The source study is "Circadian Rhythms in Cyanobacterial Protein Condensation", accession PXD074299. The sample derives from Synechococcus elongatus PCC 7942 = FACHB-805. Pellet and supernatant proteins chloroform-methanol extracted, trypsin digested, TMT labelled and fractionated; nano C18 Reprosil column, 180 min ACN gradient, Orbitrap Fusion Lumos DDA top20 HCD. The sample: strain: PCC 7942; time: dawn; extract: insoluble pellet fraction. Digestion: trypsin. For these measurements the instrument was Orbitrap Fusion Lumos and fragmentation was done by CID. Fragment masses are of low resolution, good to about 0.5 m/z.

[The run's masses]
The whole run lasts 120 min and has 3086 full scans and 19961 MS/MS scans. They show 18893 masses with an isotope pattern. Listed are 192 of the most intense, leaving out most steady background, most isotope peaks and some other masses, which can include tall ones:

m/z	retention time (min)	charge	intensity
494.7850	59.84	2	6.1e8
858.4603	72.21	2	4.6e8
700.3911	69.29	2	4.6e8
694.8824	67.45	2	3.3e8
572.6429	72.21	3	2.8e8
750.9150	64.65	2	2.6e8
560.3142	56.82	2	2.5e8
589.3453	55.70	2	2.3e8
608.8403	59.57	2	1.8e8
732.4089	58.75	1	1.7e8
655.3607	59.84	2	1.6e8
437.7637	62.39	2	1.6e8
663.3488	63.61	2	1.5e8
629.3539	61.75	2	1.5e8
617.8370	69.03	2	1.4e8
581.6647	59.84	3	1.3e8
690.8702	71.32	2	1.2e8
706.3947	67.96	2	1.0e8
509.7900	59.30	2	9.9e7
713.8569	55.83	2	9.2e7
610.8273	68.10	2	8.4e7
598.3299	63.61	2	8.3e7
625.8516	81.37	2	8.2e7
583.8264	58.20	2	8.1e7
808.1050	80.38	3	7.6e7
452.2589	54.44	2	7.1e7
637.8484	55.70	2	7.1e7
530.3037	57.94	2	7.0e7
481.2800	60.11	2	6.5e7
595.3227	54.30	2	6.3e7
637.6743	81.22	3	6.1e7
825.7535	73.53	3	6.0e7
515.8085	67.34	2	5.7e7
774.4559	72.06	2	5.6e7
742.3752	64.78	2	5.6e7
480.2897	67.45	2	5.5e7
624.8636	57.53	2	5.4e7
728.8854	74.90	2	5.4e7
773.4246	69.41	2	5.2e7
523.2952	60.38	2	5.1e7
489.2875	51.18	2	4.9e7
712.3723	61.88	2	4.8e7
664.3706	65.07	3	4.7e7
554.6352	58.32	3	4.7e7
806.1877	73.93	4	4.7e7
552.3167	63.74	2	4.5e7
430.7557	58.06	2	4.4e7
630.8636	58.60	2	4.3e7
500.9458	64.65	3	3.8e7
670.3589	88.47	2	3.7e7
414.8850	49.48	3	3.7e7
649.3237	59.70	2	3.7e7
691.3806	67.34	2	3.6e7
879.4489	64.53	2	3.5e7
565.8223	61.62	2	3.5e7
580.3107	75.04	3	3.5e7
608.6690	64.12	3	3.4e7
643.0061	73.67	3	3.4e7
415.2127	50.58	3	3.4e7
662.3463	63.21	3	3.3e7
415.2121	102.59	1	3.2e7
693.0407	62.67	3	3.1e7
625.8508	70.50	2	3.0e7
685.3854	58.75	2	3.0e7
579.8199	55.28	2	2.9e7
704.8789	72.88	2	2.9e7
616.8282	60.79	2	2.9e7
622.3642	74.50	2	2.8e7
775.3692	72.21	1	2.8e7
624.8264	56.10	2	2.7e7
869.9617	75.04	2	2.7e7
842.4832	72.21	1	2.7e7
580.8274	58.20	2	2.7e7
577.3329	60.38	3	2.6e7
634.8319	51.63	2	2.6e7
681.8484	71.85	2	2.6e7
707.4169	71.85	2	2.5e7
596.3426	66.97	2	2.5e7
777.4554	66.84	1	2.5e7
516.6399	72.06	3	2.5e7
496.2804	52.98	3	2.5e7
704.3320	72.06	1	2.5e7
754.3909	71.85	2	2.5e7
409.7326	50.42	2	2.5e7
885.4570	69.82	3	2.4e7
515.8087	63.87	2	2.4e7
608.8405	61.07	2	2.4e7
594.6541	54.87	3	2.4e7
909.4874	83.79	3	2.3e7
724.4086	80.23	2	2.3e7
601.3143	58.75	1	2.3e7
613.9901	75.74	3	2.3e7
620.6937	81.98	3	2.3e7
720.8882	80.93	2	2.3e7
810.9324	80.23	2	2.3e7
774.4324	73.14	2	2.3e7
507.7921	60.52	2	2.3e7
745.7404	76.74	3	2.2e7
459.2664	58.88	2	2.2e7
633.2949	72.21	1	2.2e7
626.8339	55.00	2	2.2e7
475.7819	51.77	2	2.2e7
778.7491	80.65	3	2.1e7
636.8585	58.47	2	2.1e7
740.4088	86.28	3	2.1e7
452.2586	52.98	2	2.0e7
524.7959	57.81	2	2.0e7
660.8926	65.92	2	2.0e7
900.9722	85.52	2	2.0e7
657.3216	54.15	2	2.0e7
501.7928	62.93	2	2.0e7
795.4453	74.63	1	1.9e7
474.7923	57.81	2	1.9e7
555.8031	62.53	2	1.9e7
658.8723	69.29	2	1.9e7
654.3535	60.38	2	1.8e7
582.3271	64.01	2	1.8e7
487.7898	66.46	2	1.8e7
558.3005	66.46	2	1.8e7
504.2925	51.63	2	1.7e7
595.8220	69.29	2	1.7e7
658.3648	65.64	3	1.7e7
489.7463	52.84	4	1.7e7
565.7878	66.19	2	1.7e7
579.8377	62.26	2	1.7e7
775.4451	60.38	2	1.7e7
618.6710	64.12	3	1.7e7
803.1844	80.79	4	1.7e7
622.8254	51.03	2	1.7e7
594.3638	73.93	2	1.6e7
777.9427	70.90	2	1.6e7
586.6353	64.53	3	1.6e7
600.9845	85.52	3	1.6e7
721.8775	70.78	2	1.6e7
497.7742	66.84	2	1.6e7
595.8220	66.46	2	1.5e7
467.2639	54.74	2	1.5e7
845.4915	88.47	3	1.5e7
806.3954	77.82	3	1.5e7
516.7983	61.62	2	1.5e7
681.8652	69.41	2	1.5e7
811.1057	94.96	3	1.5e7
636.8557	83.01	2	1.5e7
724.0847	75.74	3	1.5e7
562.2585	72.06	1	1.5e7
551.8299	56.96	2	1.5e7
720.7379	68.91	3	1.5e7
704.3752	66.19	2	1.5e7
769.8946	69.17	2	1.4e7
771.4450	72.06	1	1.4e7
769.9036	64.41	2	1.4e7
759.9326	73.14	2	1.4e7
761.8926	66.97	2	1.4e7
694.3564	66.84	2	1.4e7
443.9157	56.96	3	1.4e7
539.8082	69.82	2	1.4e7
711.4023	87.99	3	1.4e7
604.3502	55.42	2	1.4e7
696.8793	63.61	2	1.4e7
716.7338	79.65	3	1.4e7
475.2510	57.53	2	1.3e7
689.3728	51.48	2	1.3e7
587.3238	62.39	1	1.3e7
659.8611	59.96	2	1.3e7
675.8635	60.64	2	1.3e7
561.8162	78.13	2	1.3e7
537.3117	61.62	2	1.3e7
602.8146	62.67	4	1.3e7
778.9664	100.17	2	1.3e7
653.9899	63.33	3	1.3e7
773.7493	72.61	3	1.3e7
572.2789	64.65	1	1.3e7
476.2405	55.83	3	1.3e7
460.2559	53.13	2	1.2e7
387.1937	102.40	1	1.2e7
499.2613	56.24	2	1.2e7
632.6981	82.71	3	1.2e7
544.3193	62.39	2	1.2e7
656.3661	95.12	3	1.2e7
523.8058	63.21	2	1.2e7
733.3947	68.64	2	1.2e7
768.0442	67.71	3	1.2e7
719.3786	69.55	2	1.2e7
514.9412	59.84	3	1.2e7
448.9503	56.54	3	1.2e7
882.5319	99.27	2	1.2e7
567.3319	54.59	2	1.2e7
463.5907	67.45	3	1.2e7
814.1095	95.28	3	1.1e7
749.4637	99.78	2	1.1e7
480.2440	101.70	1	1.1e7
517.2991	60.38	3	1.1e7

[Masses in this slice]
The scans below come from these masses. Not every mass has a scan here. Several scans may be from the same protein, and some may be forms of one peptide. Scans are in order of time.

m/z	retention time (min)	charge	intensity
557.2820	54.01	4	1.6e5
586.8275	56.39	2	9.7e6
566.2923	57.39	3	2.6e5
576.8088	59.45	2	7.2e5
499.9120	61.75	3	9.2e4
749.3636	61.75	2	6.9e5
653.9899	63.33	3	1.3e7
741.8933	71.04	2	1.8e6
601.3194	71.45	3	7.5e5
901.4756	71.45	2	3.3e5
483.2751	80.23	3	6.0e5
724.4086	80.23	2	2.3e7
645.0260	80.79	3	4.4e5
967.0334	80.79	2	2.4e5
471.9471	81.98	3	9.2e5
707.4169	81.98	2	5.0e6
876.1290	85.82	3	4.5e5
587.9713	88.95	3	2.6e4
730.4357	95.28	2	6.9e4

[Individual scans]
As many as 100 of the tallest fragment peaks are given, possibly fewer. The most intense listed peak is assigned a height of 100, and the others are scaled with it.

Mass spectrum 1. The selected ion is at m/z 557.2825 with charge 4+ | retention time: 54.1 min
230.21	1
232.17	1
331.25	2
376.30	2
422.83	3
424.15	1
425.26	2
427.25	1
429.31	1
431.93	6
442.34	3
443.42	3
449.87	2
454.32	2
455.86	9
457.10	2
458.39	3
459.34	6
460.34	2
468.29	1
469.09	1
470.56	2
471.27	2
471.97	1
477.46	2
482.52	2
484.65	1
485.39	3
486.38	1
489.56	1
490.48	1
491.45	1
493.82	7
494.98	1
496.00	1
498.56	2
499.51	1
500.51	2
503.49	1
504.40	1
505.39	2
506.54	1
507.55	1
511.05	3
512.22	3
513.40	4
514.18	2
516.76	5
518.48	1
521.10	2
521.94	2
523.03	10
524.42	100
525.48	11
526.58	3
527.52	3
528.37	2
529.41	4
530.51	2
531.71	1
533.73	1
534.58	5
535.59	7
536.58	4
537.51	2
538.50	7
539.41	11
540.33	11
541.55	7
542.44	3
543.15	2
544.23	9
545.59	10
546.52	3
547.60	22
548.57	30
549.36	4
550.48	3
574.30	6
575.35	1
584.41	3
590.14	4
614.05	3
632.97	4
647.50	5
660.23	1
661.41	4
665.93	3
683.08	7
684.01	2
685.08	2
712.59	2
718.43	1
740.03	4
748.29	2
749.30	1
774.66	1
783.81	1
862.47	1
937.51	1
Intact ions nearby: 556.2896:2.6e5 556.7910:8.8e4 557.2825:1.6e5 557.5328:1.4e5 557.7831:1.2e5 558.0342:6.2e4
Peak annotations: 455.86 is b11(3+), 459.34 is y4, 574.30 is y5, 647.50 is b10(2+), 740.03 is b12(2+), 661.41 is y6, 460.34 is y4 13C, 575.35 is y5 13C
Match: (+229.16)-SVSDRHPN(+0.98)GLANSSDQVGR (prob. 75%); alternatively other (prob. 25%)
Protein: Dehydrogenase subunit-like protein (Synpcc7942_1572, Q31MW7), if the peptide is right

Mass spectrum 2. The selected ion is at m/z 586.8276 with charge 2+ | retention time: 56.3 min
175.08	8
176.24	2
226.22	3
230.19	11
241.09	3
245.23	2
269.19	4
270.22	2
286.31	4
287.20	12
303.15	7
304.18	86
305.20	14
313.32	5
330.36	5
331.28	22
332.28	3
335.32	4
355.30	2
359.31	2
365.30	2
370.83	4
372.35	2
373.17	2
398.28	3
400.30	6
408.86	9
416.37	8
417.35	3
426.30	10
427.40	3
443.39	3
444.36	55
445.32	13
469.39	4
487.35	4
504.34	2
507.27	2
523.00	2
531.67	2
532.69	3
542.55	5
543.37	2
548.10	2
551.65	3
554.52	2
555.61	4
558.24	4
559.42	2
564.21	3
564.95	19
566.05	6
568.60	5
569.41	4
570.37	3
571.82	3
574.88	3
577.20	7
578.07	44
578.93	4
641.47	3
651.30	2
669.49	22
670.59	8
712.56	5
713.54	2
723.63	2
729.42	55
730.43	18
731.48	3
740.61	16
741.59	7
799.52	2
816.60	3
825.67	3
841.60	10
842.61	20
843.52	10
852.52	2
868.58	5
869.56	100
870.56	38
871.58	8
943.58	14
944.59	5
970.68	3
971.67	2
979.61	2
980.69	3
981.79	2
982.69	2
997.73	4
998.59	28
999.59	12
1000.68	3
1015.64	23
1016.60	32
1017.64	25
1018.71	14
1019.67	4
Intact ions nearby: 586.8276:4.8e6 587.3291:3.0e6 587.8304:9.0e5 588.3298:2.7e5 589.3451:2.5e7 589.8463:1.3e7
Peak annotations: 869.56 is b6, 304.18 is y2, 444.36 is b2, 729.42 is y6, 578.07 is prec-18(2+), 870.56 is b6 13C, 998.59 is b7, 669.49 is b4, 331.28 is b1, 842.61 is y7, 730.43 is y6 13C, 740.61 is b5, 445.32 is b2 13C, 287.20 is y2-17, 999.59 is b7 13C, 843.52 is y7 13C, 841.60 is a6, 426.30 is b2-18, 416.37 is a2, 670.59 is b4 13C, 741.59 is b5 13C, 487.35 is y4-17, 641.47 is a4, 427.40 is b2-18 13C, 504.34 is y4, 852.52 is b6-17
Match: (+229.16)-TLPQAEER (prob. 98%)
Protein: Glutathione reductase (Synpcc7942_0842, Q31PZ6)

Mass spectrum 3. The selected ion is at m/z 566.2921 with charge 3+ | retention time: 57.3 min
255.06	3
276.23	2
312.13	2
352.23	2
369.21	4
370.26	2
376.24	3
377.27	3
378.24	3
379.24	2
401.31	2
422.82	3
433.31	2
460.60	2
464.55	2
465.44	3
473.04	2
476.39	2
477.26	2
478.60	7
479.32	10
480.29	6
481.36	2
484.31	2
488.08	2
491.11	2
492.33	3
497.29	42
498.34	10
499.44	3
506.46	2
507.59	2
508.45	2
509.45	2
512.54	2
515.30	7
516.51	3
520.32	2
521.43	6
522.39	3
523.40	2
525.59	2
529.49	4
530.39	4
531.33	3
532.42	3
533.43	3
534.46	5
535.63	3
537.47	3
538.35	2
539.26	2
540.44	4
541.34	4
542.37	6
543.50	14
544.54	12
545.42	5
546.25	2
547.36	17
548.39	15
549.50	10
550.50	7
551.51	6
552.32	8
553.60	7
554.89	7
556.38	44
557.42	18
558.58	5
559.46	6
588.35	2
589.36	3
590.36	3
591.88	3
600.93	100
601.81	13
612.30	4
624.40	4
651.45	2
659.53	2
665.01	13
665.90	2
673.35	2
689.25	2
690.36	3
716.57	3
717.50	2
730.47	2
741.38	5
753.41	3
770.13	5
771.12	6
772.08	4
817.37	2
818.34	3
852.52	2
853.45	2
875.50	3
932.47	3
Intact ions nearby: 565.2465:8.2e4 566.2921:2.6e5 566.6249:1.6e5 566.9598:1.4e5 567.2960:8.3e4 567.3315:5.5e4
Peak annotations: 600.93 is b8(2+), 497.29 is y4, 543.50 is b7(2+), 665.01 is b9(2+), 498.34 is y4 13C, 741.38 is y6, 369.21 is y3, 540.44 is b3, 612.30 is y5
Match: (+229.16)-GRPTWEEDQPPR (prob. 90%)
Protein: Chaperone protein dnaK3 (dnaK3, P50022) (or a close relative)

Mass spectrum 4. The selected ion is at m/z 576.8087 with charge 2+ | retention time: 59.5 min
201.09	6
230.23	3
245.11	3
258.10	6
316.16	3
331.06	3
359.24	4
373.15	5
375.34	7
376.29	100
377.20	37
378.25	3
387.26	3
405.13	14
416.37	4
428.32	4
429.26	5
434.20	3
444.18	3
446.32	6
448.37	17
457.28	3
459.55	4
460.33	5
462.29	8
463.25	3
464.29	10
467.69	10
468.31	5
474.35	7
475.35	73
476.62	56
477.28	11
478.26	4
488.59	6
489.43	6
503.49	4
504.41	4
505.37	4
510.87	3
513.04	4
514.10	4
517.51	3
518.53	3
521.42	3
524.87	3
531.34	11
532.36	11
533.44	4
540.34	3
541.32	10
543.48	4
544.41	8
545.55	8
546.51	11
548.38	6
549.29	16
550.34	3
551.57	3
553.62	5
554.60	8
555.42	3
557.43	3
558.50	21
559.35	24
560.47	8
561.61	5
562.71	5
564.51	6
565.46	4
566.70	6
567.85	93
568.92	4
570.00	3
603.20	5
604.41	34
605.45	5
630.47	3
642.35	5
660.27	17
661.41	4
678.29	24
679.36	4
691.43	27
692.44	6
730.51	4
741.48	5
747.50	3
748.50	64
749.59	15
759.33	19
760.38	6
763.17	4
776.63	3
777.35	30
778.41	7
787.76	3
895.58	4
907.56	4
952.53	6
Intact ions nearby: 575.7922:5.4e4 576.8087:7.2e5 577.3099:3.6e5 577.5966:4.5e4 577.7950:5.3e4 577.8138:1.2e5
Peak annotations: 376.29 is y1, 567.85 is prec-18(2+), 475.35 is y2, 748.50 is y5, 476.62 is y7(2+), 604.41 is y3, 777.35 is b8, 691.43 is y4, 678.29 is b7, 759.33 is b8-18, 448.37 is y6(2+), 660.27 is b7-18, 549.29 is b6, 749.59 is y5 13C, 405.13 is b4, 532.36 is y8-18(2+), 541.32 is y8(2+), 462.29 is b5, 778.41 is b8 13C, 952.53 is y7, 258.10 is b3, 760.38 is b8-18 13C, 692.44 is y4 13C, 201.09 is b2, 605.45 is y3 13C, 679.36 is b7 13C, 359.24 is y1-17, 661.41 is b7-18 13C, 895.58 is y6, 387.26 is b4-18, 550.34 is b6 13C, 444.18 is b5-18
Match: AEGFGSEVK(+229.16) (prob. 99%)
Protein: Glutamyl-tRNA(Gln) amidotransferase subunit A (gatA, Q31LC2)

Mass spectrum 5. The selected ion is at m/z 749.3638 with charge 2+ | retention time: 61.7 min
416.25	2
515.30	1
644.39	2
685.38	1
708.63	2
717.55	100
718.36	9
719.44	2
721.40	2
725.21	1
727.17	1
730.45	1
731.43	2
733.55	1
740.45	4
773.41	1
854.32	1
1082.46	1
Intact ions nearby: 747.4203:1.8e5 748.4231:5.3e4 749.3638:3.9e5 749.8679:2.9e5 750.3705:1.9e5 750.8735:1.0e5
Peak annotations: 740.45 is prec-18(2+), 644.39 is b3, 416.25 is b1, 773.41 is b4, 515.30 is b2
Match: (+229.16)-WVEEQTSM(+15.99)SR (prob. 90%)
Protein: Chaperone protein dnaK3 (dnaK3, P50022) (or a close relative)

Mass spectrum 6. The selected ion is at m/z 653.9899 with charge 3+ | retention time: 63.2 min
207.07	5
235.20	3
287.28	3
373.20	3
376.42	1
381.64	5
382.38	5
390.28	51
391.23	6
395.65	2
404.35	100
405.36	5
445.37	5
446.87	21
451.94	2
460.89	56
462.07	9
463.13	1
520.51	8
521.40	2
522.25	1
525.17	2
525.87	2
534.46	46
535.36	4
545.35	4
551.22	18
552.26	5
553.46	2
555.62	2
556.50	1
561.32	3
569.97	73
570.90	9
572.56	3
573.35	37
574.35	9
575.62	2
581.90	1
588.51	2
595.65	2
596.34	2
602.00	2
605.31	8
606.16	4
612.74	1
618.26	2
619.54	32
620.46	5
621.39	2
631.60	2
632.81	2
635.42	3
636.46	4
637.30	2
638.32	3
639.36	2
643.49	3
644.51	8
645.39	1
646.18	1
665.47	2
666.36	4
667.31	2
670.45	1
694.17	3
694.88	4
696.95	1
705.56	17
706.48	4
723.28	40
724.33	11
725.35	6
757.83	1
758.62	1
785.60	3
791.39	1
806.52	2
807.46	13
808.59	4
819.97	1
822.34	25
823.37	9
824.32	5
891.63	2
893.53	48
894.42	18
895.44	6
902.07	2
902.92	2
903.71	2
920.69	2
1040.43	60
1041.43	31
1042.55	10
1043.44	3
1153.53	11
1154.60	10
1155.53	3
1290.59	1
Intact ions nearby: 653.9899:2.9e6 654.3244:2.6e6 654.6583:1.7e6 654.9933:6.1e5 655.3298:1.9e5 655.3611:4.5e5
Peak annotations: 404.35 is b5(2+), 569.97 is b8(2+), 1040.43 is y9, 460.89 is b6(2+), 893.53 is b14(2+) or y8, 534.46 is b7(2+), 723.28 is y6, 573.35 is b3, 619.54 is b9(2+), 1041.43 is y9 13C, 822.34 is y7, 551.22 is y4, 705.56 is b11(2+), 807.46 is b5, 724.33 is y6 13C, 1153.53 is y10, 574.35 is b3 13C, 823.37 is y7 13C, 520.51 is y9(2+), 445.37 is b2, 552.26 is y4 13C, 666.36 is y5, 808.59 is b5 13C, 545.35 is a3, 785.60 is b12(2+), 373.20 is y3-18, 667.31 is y5 13C, 1290.59 is y11
Match: (+229.16)-TNQPHIFAVGDC(+57.02)TDR (prob. 99%)
Protein: Glutathione reductase (Synpcc7942_0842, Q31PZ6)

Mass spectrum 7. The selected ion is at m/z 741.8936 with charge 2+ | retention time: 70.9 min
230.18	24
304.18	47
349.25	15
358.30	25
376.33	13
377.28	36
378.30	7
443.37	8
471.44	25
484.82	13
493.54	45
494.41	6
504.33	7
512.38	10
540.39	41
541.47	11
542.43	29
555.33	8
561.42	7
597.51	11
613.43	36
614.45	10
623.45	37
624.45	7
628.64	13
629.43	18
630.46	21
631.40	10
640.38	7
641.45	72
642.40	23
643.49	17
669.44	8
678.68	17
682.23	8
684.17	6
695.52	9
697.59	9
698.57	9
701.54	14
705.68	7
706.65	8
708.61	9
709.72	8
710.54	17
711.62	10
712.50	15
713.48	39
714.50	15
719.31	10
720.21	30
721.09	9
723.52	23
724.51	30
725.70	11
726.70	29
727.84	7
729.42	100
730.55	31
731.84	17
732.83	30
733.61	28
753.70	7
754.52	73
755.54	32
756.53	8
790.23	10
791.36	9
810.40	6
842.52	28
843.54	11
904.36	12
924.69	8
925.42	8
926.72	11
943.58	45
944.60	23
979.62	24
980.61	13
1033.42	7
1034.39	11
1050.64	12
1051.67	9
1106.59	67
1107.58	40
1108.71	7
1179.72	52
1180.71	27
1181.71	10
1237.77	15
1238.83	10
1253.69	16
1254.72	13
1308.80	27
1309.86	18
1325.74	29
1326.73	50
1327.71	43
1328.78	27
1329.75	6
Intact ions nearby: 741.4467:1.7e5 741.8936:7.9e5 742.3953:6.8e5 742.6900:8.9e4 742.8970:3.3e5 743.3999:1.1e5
Relative to scan 2, this peptide measures about 310.13 Da heavier. Shared peaks include that scan's y2, y4, y6 and y7. Shifted by that mass: scan 2's b1 to 641.45 (b3 here), b2 to 754.52 (b4 here), b4 to 979.62 (b6 here), b5 to 1050.64 (b7 here), b6 to 1179.72 (b8 here).
Peak annotations: 729.42 is y6, 754.52 is b4, 641.45 is b3, 1106.59 is y9, 1179.72 is b8, 304.18 is y2, 943.58 is y8, 540.39 is b2, 1107.58 is y9 13C, 623.45 is b3-18, 377.28 is b1, 613.43 is a3, 755.54 is b4 13C, 730.55 is y6 13C, 732.83 is prec-18(2+), 842.52 is y7, 1180.71 is b8 13C, 1308.80 is b9, 979.62 is b6, 944.60 is y8 13C, 642.40 is b3 13C, 1309.86 is b9 13C, 349.25 is a1, 980.61 is b6 13C, 1050.64 is b7, 541.47 is b2 13C, 843.54 is y7 13C, 512.38 is a2, 1051.67 is b7 13C, 925.42 is y8-18, 378.30 is b1 13C, 504.33 is y4
Match: (+229.16)-FYTLPQAEER (prob. 99%)
Protein: Glutathione reductase (Synpcc7942_0842, Q31PZ6)

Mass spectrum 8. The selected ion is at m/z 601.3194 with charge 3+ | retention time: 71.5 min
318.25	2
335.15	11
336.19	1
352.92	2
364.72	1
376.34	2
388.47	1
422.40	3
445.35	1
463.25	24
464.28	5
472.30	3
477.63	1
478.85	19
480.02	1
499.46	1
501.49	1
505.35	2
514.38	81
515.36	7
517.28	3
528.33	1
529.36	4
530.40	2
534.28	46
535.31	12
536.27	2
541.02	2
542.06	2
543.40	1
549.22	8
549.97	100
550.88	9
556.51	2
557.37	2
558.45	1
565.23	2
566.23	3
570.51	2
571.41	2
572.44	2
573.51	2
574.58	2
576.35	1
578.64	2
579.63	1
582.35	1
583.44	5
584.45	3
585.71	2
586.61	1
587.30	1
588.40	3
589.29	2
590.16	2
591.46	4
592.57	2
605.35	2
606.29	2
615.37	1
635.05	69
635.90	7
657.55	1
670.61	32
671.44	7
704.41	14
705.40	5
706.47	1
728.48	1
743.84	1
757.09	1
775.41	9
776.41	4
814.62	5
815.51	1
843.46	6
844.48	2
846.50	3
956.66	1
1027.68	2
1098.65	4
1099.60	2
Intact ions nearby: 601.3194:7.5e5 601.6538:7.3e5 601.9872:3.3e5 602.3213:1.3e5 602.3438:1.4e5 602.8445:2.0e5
Peak annotations: 549.97 is b9(2+), 514.38 is b8(2+), 635.05 is b11(2+), 534.28 is y4, 670.61 is b12(2+), 463.25 is y3, 478.85 is b7(2+), 704.41 is y6, 535.31 is y4 13C, 335.15 is y2, 775.41 is y7, 843.46 is b6, 814.62 is b14(2+), 705.40 is y6 13C, 464.28 is y3 13C, 1098.65 is b9, 776.41 is y7 13C, 846.50 is y8, 517.28 is y4-17, 505.35 is b8-18(2+), 844.48 is b6 13C, 1099.60 is b9 13C
Match: (+229.16)-EAQGLDLAAVAAQC(+57.02)R (prob. 99%)
Protein: Transcriptional regulator, XRE family (Synpcc7942_1056, Q31PD3)

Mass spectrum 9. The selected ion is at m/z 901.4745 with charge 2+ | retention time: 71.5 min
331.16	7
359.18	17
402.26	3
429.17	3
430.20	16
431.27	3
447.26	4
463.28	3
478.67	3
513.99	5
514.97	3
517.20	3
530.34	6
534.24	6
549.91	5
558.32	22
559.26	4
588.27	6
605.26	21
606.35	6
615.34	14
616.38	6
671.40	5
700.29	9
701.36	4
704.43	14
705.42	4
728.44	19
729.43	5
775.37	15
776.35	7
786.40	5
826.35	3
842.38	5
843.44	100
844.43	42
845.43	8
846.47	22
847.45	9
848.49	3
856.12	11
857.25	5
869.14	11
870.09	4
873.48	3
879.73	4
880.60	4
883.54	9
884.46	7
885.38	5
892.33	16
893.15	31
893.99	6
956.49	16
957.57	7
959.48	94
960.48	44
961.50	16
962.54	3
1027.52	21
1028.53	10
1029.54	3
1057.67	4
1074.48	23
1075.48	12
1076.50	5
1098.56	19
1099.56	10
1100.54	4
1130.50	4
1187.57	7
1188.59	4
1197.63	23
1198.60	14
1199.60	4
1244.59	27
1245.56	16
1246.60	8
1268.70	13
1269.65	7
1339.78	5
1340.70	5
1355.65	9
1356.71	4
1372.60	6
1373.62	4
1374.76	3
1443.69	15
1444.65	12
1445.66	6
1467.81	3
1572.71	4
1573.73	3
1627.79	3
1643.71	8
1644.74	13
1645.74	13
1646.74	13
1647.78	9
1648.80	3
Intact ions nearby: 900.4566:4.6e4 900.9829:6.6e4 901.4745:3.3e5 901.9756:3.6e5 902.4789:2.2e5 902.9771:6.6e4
The same neutral mass as scan 8, in a different charge state and at about the same time. The peaks in common include that scan's b6, b9, y3, y4, y6, y7 and y8.
Peak annotations: 843.44 is b6, 959.48 is y9, 960.48 is y9 13C, 844.43 is b6 13C, 1244.59 is y12, 1197.63 is b10, 1074.48 is y10, 846.47 is y8, 558.32 is b3, 1027.52 is b8, 605.26 is y5, 728.44 is b5, 1098.56 is b9, 359.18 is b1, 892.33 is prec-18(2+), 430.20 is b2, 1245.56 is y12 13C, 956.49 is b7, 775.37 is y7, 1443.69 is y14, 704.43 is y6, 1198.60 is b10 13C, 615.34 is b4, 1268.70 is b11, 1075.48 is y10 13C, 1444.65 is y14 13C, 1028.53 is b8 13C, 1099.56 is b9 13C, 700.29 is a5, 847.45 is y8 13C, 1355.65 is y13-17, 1187.57 is y11, 957.57 is b7 13C, 1269.65 is b11 13C, 776.35 is y7 13C, 331.16 is a1, 534.24 is y4, 1372.60 is y13, 606.35 is y5 13C, 530.34 is a3, 616.38 is b4 13C, 588.27 is y5-17, 729.43 is b5 13C, 1339.78 is b12, 1340.70 is b12 13C, 559.26 is b3 13C, 705.42 is y6 13C, 1373.62 is y13 13C, 1188.59 is y11 13C, 1356.71 is y13-17 13C, 1467.81 is b13, 1627.79 is b14, 402.26 is a2, 431.27 is b2 13C, 463.28 is y3, 826.35 is b6-17, 517.20 is y4-17
Match: (+229.16)-EAQGLDLAAVAAQC(+57.02)R (prob. 99%)
Protein: Transcriptional regulator, XRE family (Synpcc7942_1056, Q31PD3)

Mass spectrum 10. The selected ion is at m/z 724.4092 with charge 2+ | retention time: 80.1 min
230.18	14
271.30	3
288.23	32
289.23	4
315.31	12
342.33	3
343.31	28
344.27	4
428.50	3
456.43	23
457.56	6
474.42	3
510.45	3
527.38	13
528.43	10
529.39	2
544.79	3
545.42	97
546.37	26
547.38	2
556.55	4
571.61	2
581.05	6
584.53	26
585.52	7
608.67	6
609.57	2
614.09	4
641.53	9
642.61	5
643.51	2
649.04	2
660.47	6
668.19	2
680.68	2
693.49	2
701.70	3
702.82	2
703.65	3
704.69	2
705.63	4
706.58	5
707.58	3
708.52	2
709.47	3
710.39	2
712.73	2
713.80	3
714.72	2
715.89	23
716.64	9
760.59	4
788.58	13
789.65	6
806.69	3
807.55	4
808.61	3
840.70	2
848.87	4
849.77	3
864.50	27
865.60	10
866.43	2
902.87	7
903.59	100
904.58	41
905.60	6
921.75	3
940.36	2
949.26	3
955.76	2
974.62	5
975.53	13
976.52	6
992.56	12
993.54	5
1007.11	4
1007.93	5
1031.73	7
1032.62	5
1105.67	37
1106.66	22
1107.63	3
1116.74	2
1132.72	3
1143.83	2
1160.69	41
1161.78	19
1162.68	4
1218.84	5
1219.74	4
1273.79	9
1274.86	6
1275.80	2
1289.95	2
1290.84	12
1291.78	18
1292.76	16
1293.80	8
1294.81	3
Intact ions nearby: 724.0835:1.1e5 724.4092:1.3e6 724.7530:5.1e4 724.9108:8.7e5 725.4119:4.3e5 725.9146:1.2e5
Peak annotations: 903.59 is b6, 545.42 is y4, 904.58 is b6 13C, 1160.69 is b8, 1105.67 is y9, 288.23 is y2, 343.31 is b1, 864.50 is y7, 546.37 is y4 13C, 584.53 is b3, 456.43 is b2, 1106.66 is y9 13C, 1161.78 is b8 13C, 975.53 is y8-17, 788.58 is b5, 527.38 is y4-18, 315.31 is a1, 992.56 is y8, 865.60 is y7 13C, 641.53 is b4, 1273.79 is b9, 1031.73 is b7, 585.52 is b3 13C, 457.56 is b2 13C, 976.52 is y8-17 13C, 1274.86 is b9 13C, 789.65 is b5 13C, 660.47 is y5, 974.62 is y8-18, 993.54 is y8 13C, 1032.62 is b7 13C, 556.55 is a3, 807.55 is y6, 760.59 is a5, 271.30 is y2-17, 428.50 is a2, 1132.72 is a8
Match: (+229.16)-ILQGFDQELR (prob. 99%)
Protein: Glutathione reductase (Synpcc7942_0842, Q31PZ6)

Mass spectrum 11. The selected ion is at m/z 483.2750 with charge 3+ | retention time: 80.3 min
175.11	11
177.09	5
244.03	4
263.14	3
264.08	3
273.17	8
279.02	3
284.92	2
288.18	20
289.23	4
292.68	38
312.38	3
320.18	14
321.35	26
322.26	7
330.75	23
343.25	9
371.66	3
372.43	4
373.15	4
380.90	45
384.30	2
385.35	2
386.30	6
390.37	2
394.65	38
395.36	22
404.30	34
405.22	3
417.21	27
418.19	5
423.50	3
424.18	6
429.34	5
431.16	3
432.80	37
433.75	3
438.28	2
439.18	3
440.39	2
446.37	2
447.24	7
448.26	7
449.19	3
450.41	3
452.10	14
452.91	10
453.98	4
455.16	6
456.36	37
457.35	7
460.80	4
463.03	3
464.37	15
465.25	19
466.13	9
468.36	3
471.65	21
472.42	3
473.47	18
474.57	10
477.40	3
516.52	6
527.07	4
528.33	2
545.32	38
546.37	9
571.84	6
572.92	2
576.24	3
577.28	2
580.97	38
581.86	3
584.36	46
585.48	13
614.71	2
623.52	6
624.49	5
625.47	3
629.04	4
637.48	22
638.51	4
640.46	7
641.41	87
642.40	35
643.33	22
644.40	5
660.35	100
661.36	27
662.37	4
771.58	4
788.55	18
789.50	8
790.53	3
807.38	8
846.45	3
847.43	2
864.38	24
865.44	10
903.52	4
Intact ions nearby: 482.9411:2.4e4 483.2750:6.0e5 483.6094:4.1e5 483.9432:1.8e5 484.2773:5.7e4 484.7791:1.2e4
Same neutral mass as scan 10, at another charge and at about the same time. The peaks in common include that scan's b4, b5, b6, y2, y4, y5, y6 and y7.
Peak annotations: 660.35 is y5, 641.41 is b4, 584.36 is b3, 580.97 is b8(2+), 545.32 is y4, 394.65 is b5(2+), 292.68 is b3(2+), 432.80 is y7(2+), 456.36 is b2, 642.40 is b4 13C, 404.30 is y6(2+), 417.21 is y3, 661.36 is y5 13C, 864.38 is y7, 330.75 is y5(2+), 637.48 is b9(2+), 288.18 is y2, 788.55 is b5, 585.48 is b3 13C, 175.11 is y1, 865.44 is y7 13C, 546.37 is y4 13C, 343.25 is b1, 789.50 is b5 13C, 807.38 is y6, 457.35 is b2 13C, 418.19 is y3 13C, 903.52 is b6, 438.28 is b2-18
Match: (+229.16)-ILQGFDQELR (prob. 99%)
Protein: Glutathione reductase (Synpcc7942_0842, Q31PZ6)

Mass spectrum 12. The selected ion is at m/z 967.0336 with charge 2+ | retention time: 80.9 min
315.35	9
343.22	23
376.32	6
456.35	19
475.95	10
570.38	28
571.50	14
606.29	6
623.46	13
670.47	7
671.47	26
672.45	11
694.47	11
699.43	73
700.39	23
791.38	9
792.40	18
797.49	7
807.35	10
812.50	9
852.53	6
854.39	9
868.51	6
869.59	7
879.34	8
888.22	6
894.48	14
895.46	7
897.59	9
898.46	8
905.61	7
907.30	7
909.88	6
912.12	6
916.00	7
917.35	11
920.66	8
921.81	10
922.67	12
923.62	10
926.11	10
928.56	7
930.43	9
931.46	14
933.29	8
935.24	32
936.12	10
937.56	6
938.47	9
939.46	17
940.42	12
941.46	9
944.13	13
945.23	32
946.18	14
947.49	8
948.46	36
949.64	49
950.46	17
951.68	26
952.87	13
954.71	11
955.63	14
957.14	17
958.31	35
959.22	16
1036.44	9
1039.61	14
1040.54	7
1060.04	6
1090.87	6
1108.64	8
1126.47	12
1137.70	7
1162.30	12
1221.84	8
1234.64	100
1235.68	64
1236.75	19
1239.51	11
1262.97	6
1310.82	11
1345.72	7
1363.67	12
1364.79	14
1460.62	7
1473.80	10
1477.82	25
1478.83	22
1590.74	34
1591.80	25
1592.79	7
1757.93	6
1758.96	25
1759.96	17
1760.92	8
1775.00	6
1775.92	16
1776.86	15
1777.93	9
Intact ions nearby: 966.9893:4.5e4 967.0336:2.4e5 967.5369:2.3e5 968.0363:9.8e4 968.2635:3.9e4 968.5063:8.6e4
Peak annotations: 1234.64 is y12, 699.43 is b4, 1235.68 is y12 13C, 948.46 is y9-17, 958.31 is prec-18(2+), 1590.74 is y15, 570.38 is b3, 671.47 is a4, 951.68 is b7-17, 1758.96 is b15, 1477.82 is y14, 1591.80 is y15 13C, 700.39 is b4 13C, 343.22 is b1, 1478.83 is y14 13C, 456.35 is b2, 1759.96 is b15 13C, 894.48 is y8, 1039.61 is b8, 571.50 is b3 13C, 952.87 is b7-17 13C, 623.46 is y5, 1363.67 is y13, 694.47 is y6, 1310.82 is b11, 1473.80 is b12, 807.35 is y7, 1036.44 is y10, 315.35 is a1, 897.59 is b6, 1108.64 is b9-18, 947.49 is y9-18, 1345.72 is y13-18, 869.59 is a6, 1460.62 is y14-17, 895.46 is y8 13C, 1040.54 is b8 13C, 1137.70 is y11, 606.29 is y5-17
Match: (+229.16)-ILNEPTAASLAYGLDR (prob. 99%)
Protein: Chaperone protein dnaK3 (dnaK3, P50022) (or a close relative)

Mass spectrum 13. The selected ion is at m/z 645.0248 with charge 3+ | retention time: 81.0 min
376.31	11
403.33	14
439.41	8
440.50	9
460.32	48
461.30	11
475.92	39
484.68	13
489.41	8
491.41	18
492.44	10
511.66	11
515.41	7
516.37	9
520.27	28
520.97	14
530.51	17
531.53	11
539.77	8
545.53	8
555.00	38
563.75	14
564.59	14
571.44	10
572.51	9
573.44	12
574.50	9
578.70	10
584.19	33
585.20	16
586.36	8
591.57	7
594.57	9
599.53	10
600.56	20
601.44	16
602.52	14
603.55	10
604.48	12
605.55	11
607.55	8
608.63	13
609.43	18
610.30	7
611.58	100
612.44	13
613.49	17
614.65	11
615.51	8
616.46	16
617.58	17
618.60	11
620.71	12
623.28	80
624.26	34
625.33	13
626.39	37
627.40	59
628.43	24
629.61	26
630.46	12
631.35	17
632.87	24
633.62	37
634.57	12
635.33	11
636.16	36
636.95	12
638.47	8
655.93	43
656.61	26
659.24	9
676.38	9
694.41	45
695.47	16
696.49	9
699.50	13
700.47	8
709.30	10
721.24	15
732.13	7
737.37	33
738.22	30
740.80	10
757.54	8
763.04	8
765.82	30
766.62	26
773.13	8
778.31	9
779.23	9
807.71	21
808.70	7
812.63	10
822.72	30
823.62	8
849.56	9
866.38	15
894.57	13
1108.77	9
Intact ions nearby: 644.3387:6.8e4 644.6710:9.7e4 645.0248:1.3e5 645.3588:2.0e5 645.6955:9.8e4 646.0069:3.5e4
The same neutral mass as scan 12, in a different charge state and at about the same time. Recurring here: scan 12's b4, y5, y6 and y8.
Peak annotations: 611.58 is b10-18(2+), 623.28 is y5, 460.32 is y4, 694.41 is y6, 655.93 is b11(2+), 555.00 is b9-18(2+), 624.26 is y5 13C, 737.37 is b12(2+), 822.72 is b14(2+), 695.47 is y6 13C, 403.33 is y3, 894.57 is y8, 699.50 is b4, 620.71 is b10(2+), 461.30 is y4 13C
Match: (+229.16)-ILNEPTAASLAYGLDR (prob. 90%)
Protein: Chaperone protein dnaK3 (dnaK3, P50022) (or a close relative)

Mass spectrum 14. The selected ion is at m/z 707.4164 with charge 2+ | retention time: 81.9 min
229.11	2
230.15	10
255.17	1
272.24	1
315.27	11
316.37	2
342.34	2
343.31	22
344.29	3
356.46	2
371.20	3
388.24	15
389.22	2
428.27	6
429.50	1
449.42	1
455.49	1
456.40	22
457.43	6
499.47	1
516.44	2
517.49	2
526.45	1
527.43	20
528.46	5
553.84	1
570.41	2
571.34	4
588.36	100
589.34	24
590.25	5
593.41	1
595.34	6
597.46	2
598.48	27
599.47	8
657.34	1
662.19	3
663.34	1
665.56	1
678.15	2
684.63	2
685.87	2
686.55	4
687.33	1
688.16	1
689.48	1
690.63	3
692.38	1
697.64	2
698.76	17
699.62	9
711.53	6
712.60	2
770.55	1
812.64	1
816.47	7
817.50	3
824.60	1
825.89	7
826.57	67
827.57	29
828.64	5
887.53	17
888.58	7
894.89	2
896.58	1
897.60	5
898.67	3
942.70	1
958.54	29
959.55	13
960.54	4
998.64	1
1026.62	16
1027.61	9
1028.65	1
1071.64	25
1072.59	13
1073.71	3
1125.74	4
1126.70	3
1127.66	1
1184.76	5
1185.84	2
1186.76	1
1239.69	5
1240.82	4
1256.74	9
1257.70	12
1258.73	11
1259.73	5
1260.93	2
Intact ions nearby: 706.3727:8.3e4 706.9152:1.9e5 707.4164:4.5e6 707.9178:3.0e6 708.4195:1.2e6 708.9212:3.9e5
Peak annotations: 588.36 is y5, 826.57 is b6, 958.54 is y9, 827.57 is b6 13C, 598.48 is b4, 1071.64 is y10, 589.34 is y5 13C, 343.31 is b1, 456.40 is b2, 527.43 is b3, 698.76 is prec-18(2+), 887.53 is y8, 1026.62 is b8, 388.24 is y3, 1072.59 is y10 13C, 959.55 is y9 13C, 315.27 is a1, 1027.61 is b8 13C, 599.47 is b4 13C, 816.47 is y7, 888.58 is y8 13C, 711.53 is b5, 457.43 is b2 13C, 897.60 is b7, 1239.69 is b10, 528.46 is b3 13C, 571.34 is y5-17, 1125.74 is b9, 1240.82 is b10 13C, 817.50 is y7 13C, 1126.70 is b9 13C, 371.20 is y3-17, 898.67 is b7 13C, 712.60 is b5 13C, 389.22 is y3 13C
Match: (+229.16)-LIAAIDAEVNR (prob. 99%)
Protein: Glutathione reductase (Synpcc7942_0842, Q31PZ6)

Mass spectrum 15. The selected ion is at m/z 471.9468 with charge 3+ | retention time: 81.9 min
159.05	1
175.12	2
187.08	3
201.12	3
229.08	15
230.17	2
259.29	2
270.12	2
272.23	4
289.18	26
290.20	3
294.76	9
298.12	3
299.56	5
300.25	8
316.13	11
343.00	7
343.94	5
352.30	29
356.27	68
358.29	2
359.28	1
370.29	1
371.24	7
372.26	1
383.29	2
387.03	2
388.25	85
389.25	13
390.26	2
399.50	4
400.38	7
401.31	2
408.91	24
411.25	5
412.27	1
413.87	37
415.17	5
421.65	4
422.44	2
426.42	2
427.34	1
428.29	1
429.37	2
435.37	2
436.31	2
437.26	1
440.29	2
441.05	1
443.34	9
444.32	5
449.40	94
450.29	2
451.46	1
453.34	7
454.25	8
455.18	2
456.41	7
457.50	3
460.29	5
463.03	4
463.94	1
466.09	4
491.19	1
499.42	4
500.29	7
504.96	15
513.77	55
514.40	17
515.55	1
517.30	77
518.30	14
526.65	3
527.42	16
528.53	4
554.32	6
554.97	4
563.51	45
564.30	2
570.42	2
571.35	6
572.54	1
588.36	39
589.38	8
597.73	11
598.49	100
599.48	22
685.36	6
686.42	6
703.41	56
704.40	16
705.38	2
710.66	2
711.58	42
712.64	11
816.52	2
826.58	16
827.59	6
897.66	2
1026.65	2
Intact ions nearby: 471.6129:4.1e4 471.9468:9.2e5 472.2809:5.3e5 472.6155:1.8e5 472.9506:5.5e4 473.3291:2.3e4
Same neutral mass as scan 14, in a different charge state and at about the same time. The peaks in common include that scan's b2, b3, b4, b5, b6, b8, y3 and y5.
Peak annotations: 598.49 is b4, 449.40 is b7(2+), 388.25 is y3, 517.30 is y4, 356.27 is b5(2+), 703.41 is y6, 513.77 is b8(2+), 563.51 is b9(2+), 711.58 is b5, 588.36 is y5, 413.87 is b6(2+), 352.30 is y6(2+), 289.18 is y2, 408.91 is y7(2+), 599.48 is b4 13C, 826.58 is b6, 704.40 is y6 13C, 527.42 is b3, 504.96 is b8-18(2+), 518.30 is y4 13C, 389.25 is y3 13C, 712.64 is b5 13C, 294.76 is y5(2+), 589.38 is y5 13C, 456.41 is b2, 500.29 is y4-17, 371.24 is y3-17, 827.59 is b6 13C, 685.36 is y6-18, 571.35 is y5-17, 528.53 is b3 13C, 457.50 is b2 13C, 175.12 is y1, 1026.65 is b8, 372.26 is y3-17 13C, 572.54 is y5-17 13C
Match: (+229.16)-LIAAIDAEVNR (prob. 99%)
Protein: Glutathione reductase (Synpcc7942_0842, Q31PZ6)

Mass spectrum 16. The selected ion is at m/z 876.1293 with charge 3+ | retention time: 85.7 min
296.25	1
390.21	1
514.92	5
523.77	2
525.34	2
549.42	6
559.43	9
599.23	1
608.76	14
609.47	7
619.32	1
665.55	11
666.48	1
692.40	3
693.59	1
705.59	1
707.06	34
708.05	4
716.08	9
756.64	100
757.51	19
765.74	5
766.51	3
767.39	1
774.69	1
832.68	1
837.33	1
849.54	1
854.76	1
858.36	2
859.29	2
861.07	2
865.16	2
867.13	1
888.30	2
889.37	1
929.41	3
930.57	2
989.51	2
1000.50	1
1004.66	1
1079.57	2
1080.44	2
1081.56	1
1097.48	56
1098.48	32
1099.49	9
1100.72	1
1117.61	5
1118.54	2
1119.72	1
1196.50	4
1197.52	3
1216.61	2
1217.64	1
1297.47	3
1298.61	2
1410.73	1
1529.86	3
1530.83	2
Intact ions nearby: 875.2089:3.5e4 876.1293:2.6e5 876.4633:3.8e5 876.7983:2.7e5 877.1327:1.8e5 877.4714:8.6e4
Peak annotations: 756.64 is b13-18(2+), 1097.48 is y9, 707.06 is b12-18(2+), 1098.48 is y9 13C, 608.76 is b10(2+), 665.55 is b11(2+), 559.43 is b9(2+), 716.08 is b12(2+), 549.42 is y9(2+), 765.74 is b13(2+), 1196.50 is y10, 1529.86 is b13, 692.40 is b4, 1297.47 is y11, 929.41 is y7, 1197.52 is y10 13C, 1080.44 is y9-17, 1216.61 is b10, 1298.61 is y11 13C, 930.57 is y7 13C, 1530.83 is b13 13C, 693.59 is b4 13C, 1081.56 is y9-17 13C, 1217.64 is b10 13C, 1410.73 is y12
Match: (+229.16)-YLGEPVTGAVITVPAYFNDSQR (prob. 99%)
Protein: Chaperone protein dnaK3 (dnaK3, P50022) (or a close relative)

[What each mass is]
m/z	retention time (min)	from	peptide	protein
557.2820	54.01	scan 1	(+229.16)-SVSDRHPN(+0.98)GLANSSDQVGR (uncertain)	Dehydrogenase subunit-like protein (Q31MW7), if the peptide is right
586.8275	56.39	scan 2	(+229.16)-TLPQAEER	Glutathione reductase (Q31PZ6)
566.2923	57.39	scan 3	(+229.16)-GRPTWEEDQPPR	dnaK3 (or a close relative)
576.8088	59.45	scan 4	AEGFGSEVK(+229.16)	gatA
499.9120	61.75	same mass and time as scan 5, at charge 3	(+229.16)-WVEEQTSM(+15.99)SR	dnaK3 (or a close relative)
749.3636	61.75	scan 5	(+229.16)-WVEEQTSM(+15.99)SR	dnaK3 (or a close relative)
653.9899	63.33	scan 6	(+229.16)-TNQPHIFAVGDC(+57.02)TDR	Glutathione reductase (Q31PZ6)
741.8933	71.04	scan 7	(+229.16)-FYTLPQAEER	Glutathione reductase (Q31PZ6)
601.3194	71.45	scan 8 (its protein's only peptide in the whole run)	(+229.16)-EAQGLDLAAVAAQC(+57.02)R	Transcriptional regulator, XRE family (Q31PD3) (rests on one peptide)
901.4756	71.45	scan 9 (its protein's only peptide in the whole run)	(+229.16)-EAQGLDLAAVAAQC(+57.02)R	Transcriptional regulator, XRE family (Q31PD3) (rests on one peptide)
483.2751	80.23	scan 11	(+229.16)-ILQGFDQELR	Glutathione reductase (Q31PZ6)
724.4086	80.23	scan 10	(+229.16)-ILQGFDQELR	Glutathione reductase (Q31PZ6)
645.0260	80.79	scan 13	(+229.16)-ILNEPTAASLAYGLDR	dnaK3 (or a close relative)
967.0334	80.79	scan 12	(+229.16)-ILNEPTAASLAYGLDR	dnaK3 (or a close relative)
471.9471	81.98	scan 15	(+229.16)-LIAAIDAEVNR	Glutathione reductase (Q31PZ6)
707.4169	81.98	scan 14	(+229.16)-LIAAIDAEVNR	Glutathione reductase (Q31PZ6)
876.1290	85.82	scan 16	(+229.16)-YLGEPVTGAVITVPAYFNDSQR	dnaK3 (or a close relative)
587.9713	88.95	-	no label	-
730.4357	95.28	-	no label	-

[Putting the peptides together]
- Scans 2, 6, 7, 10, 11, 14 and 15: 5 peptides of Glutathione reductase (Synpcc7942_0842, Q31PZ6). These scans cover residues 83-93, 201-210, 290-304 and 375-384 of its 446 residues.
- Scans 3, 5, 12, 13 and 16: 4 peptides of Chaperone protein dnaK3 (dnaK3, P50022). These scans cover residues 130-151, 168-183, 677-686 and 709-720 of its 749 residues. Each could also come from a close relative.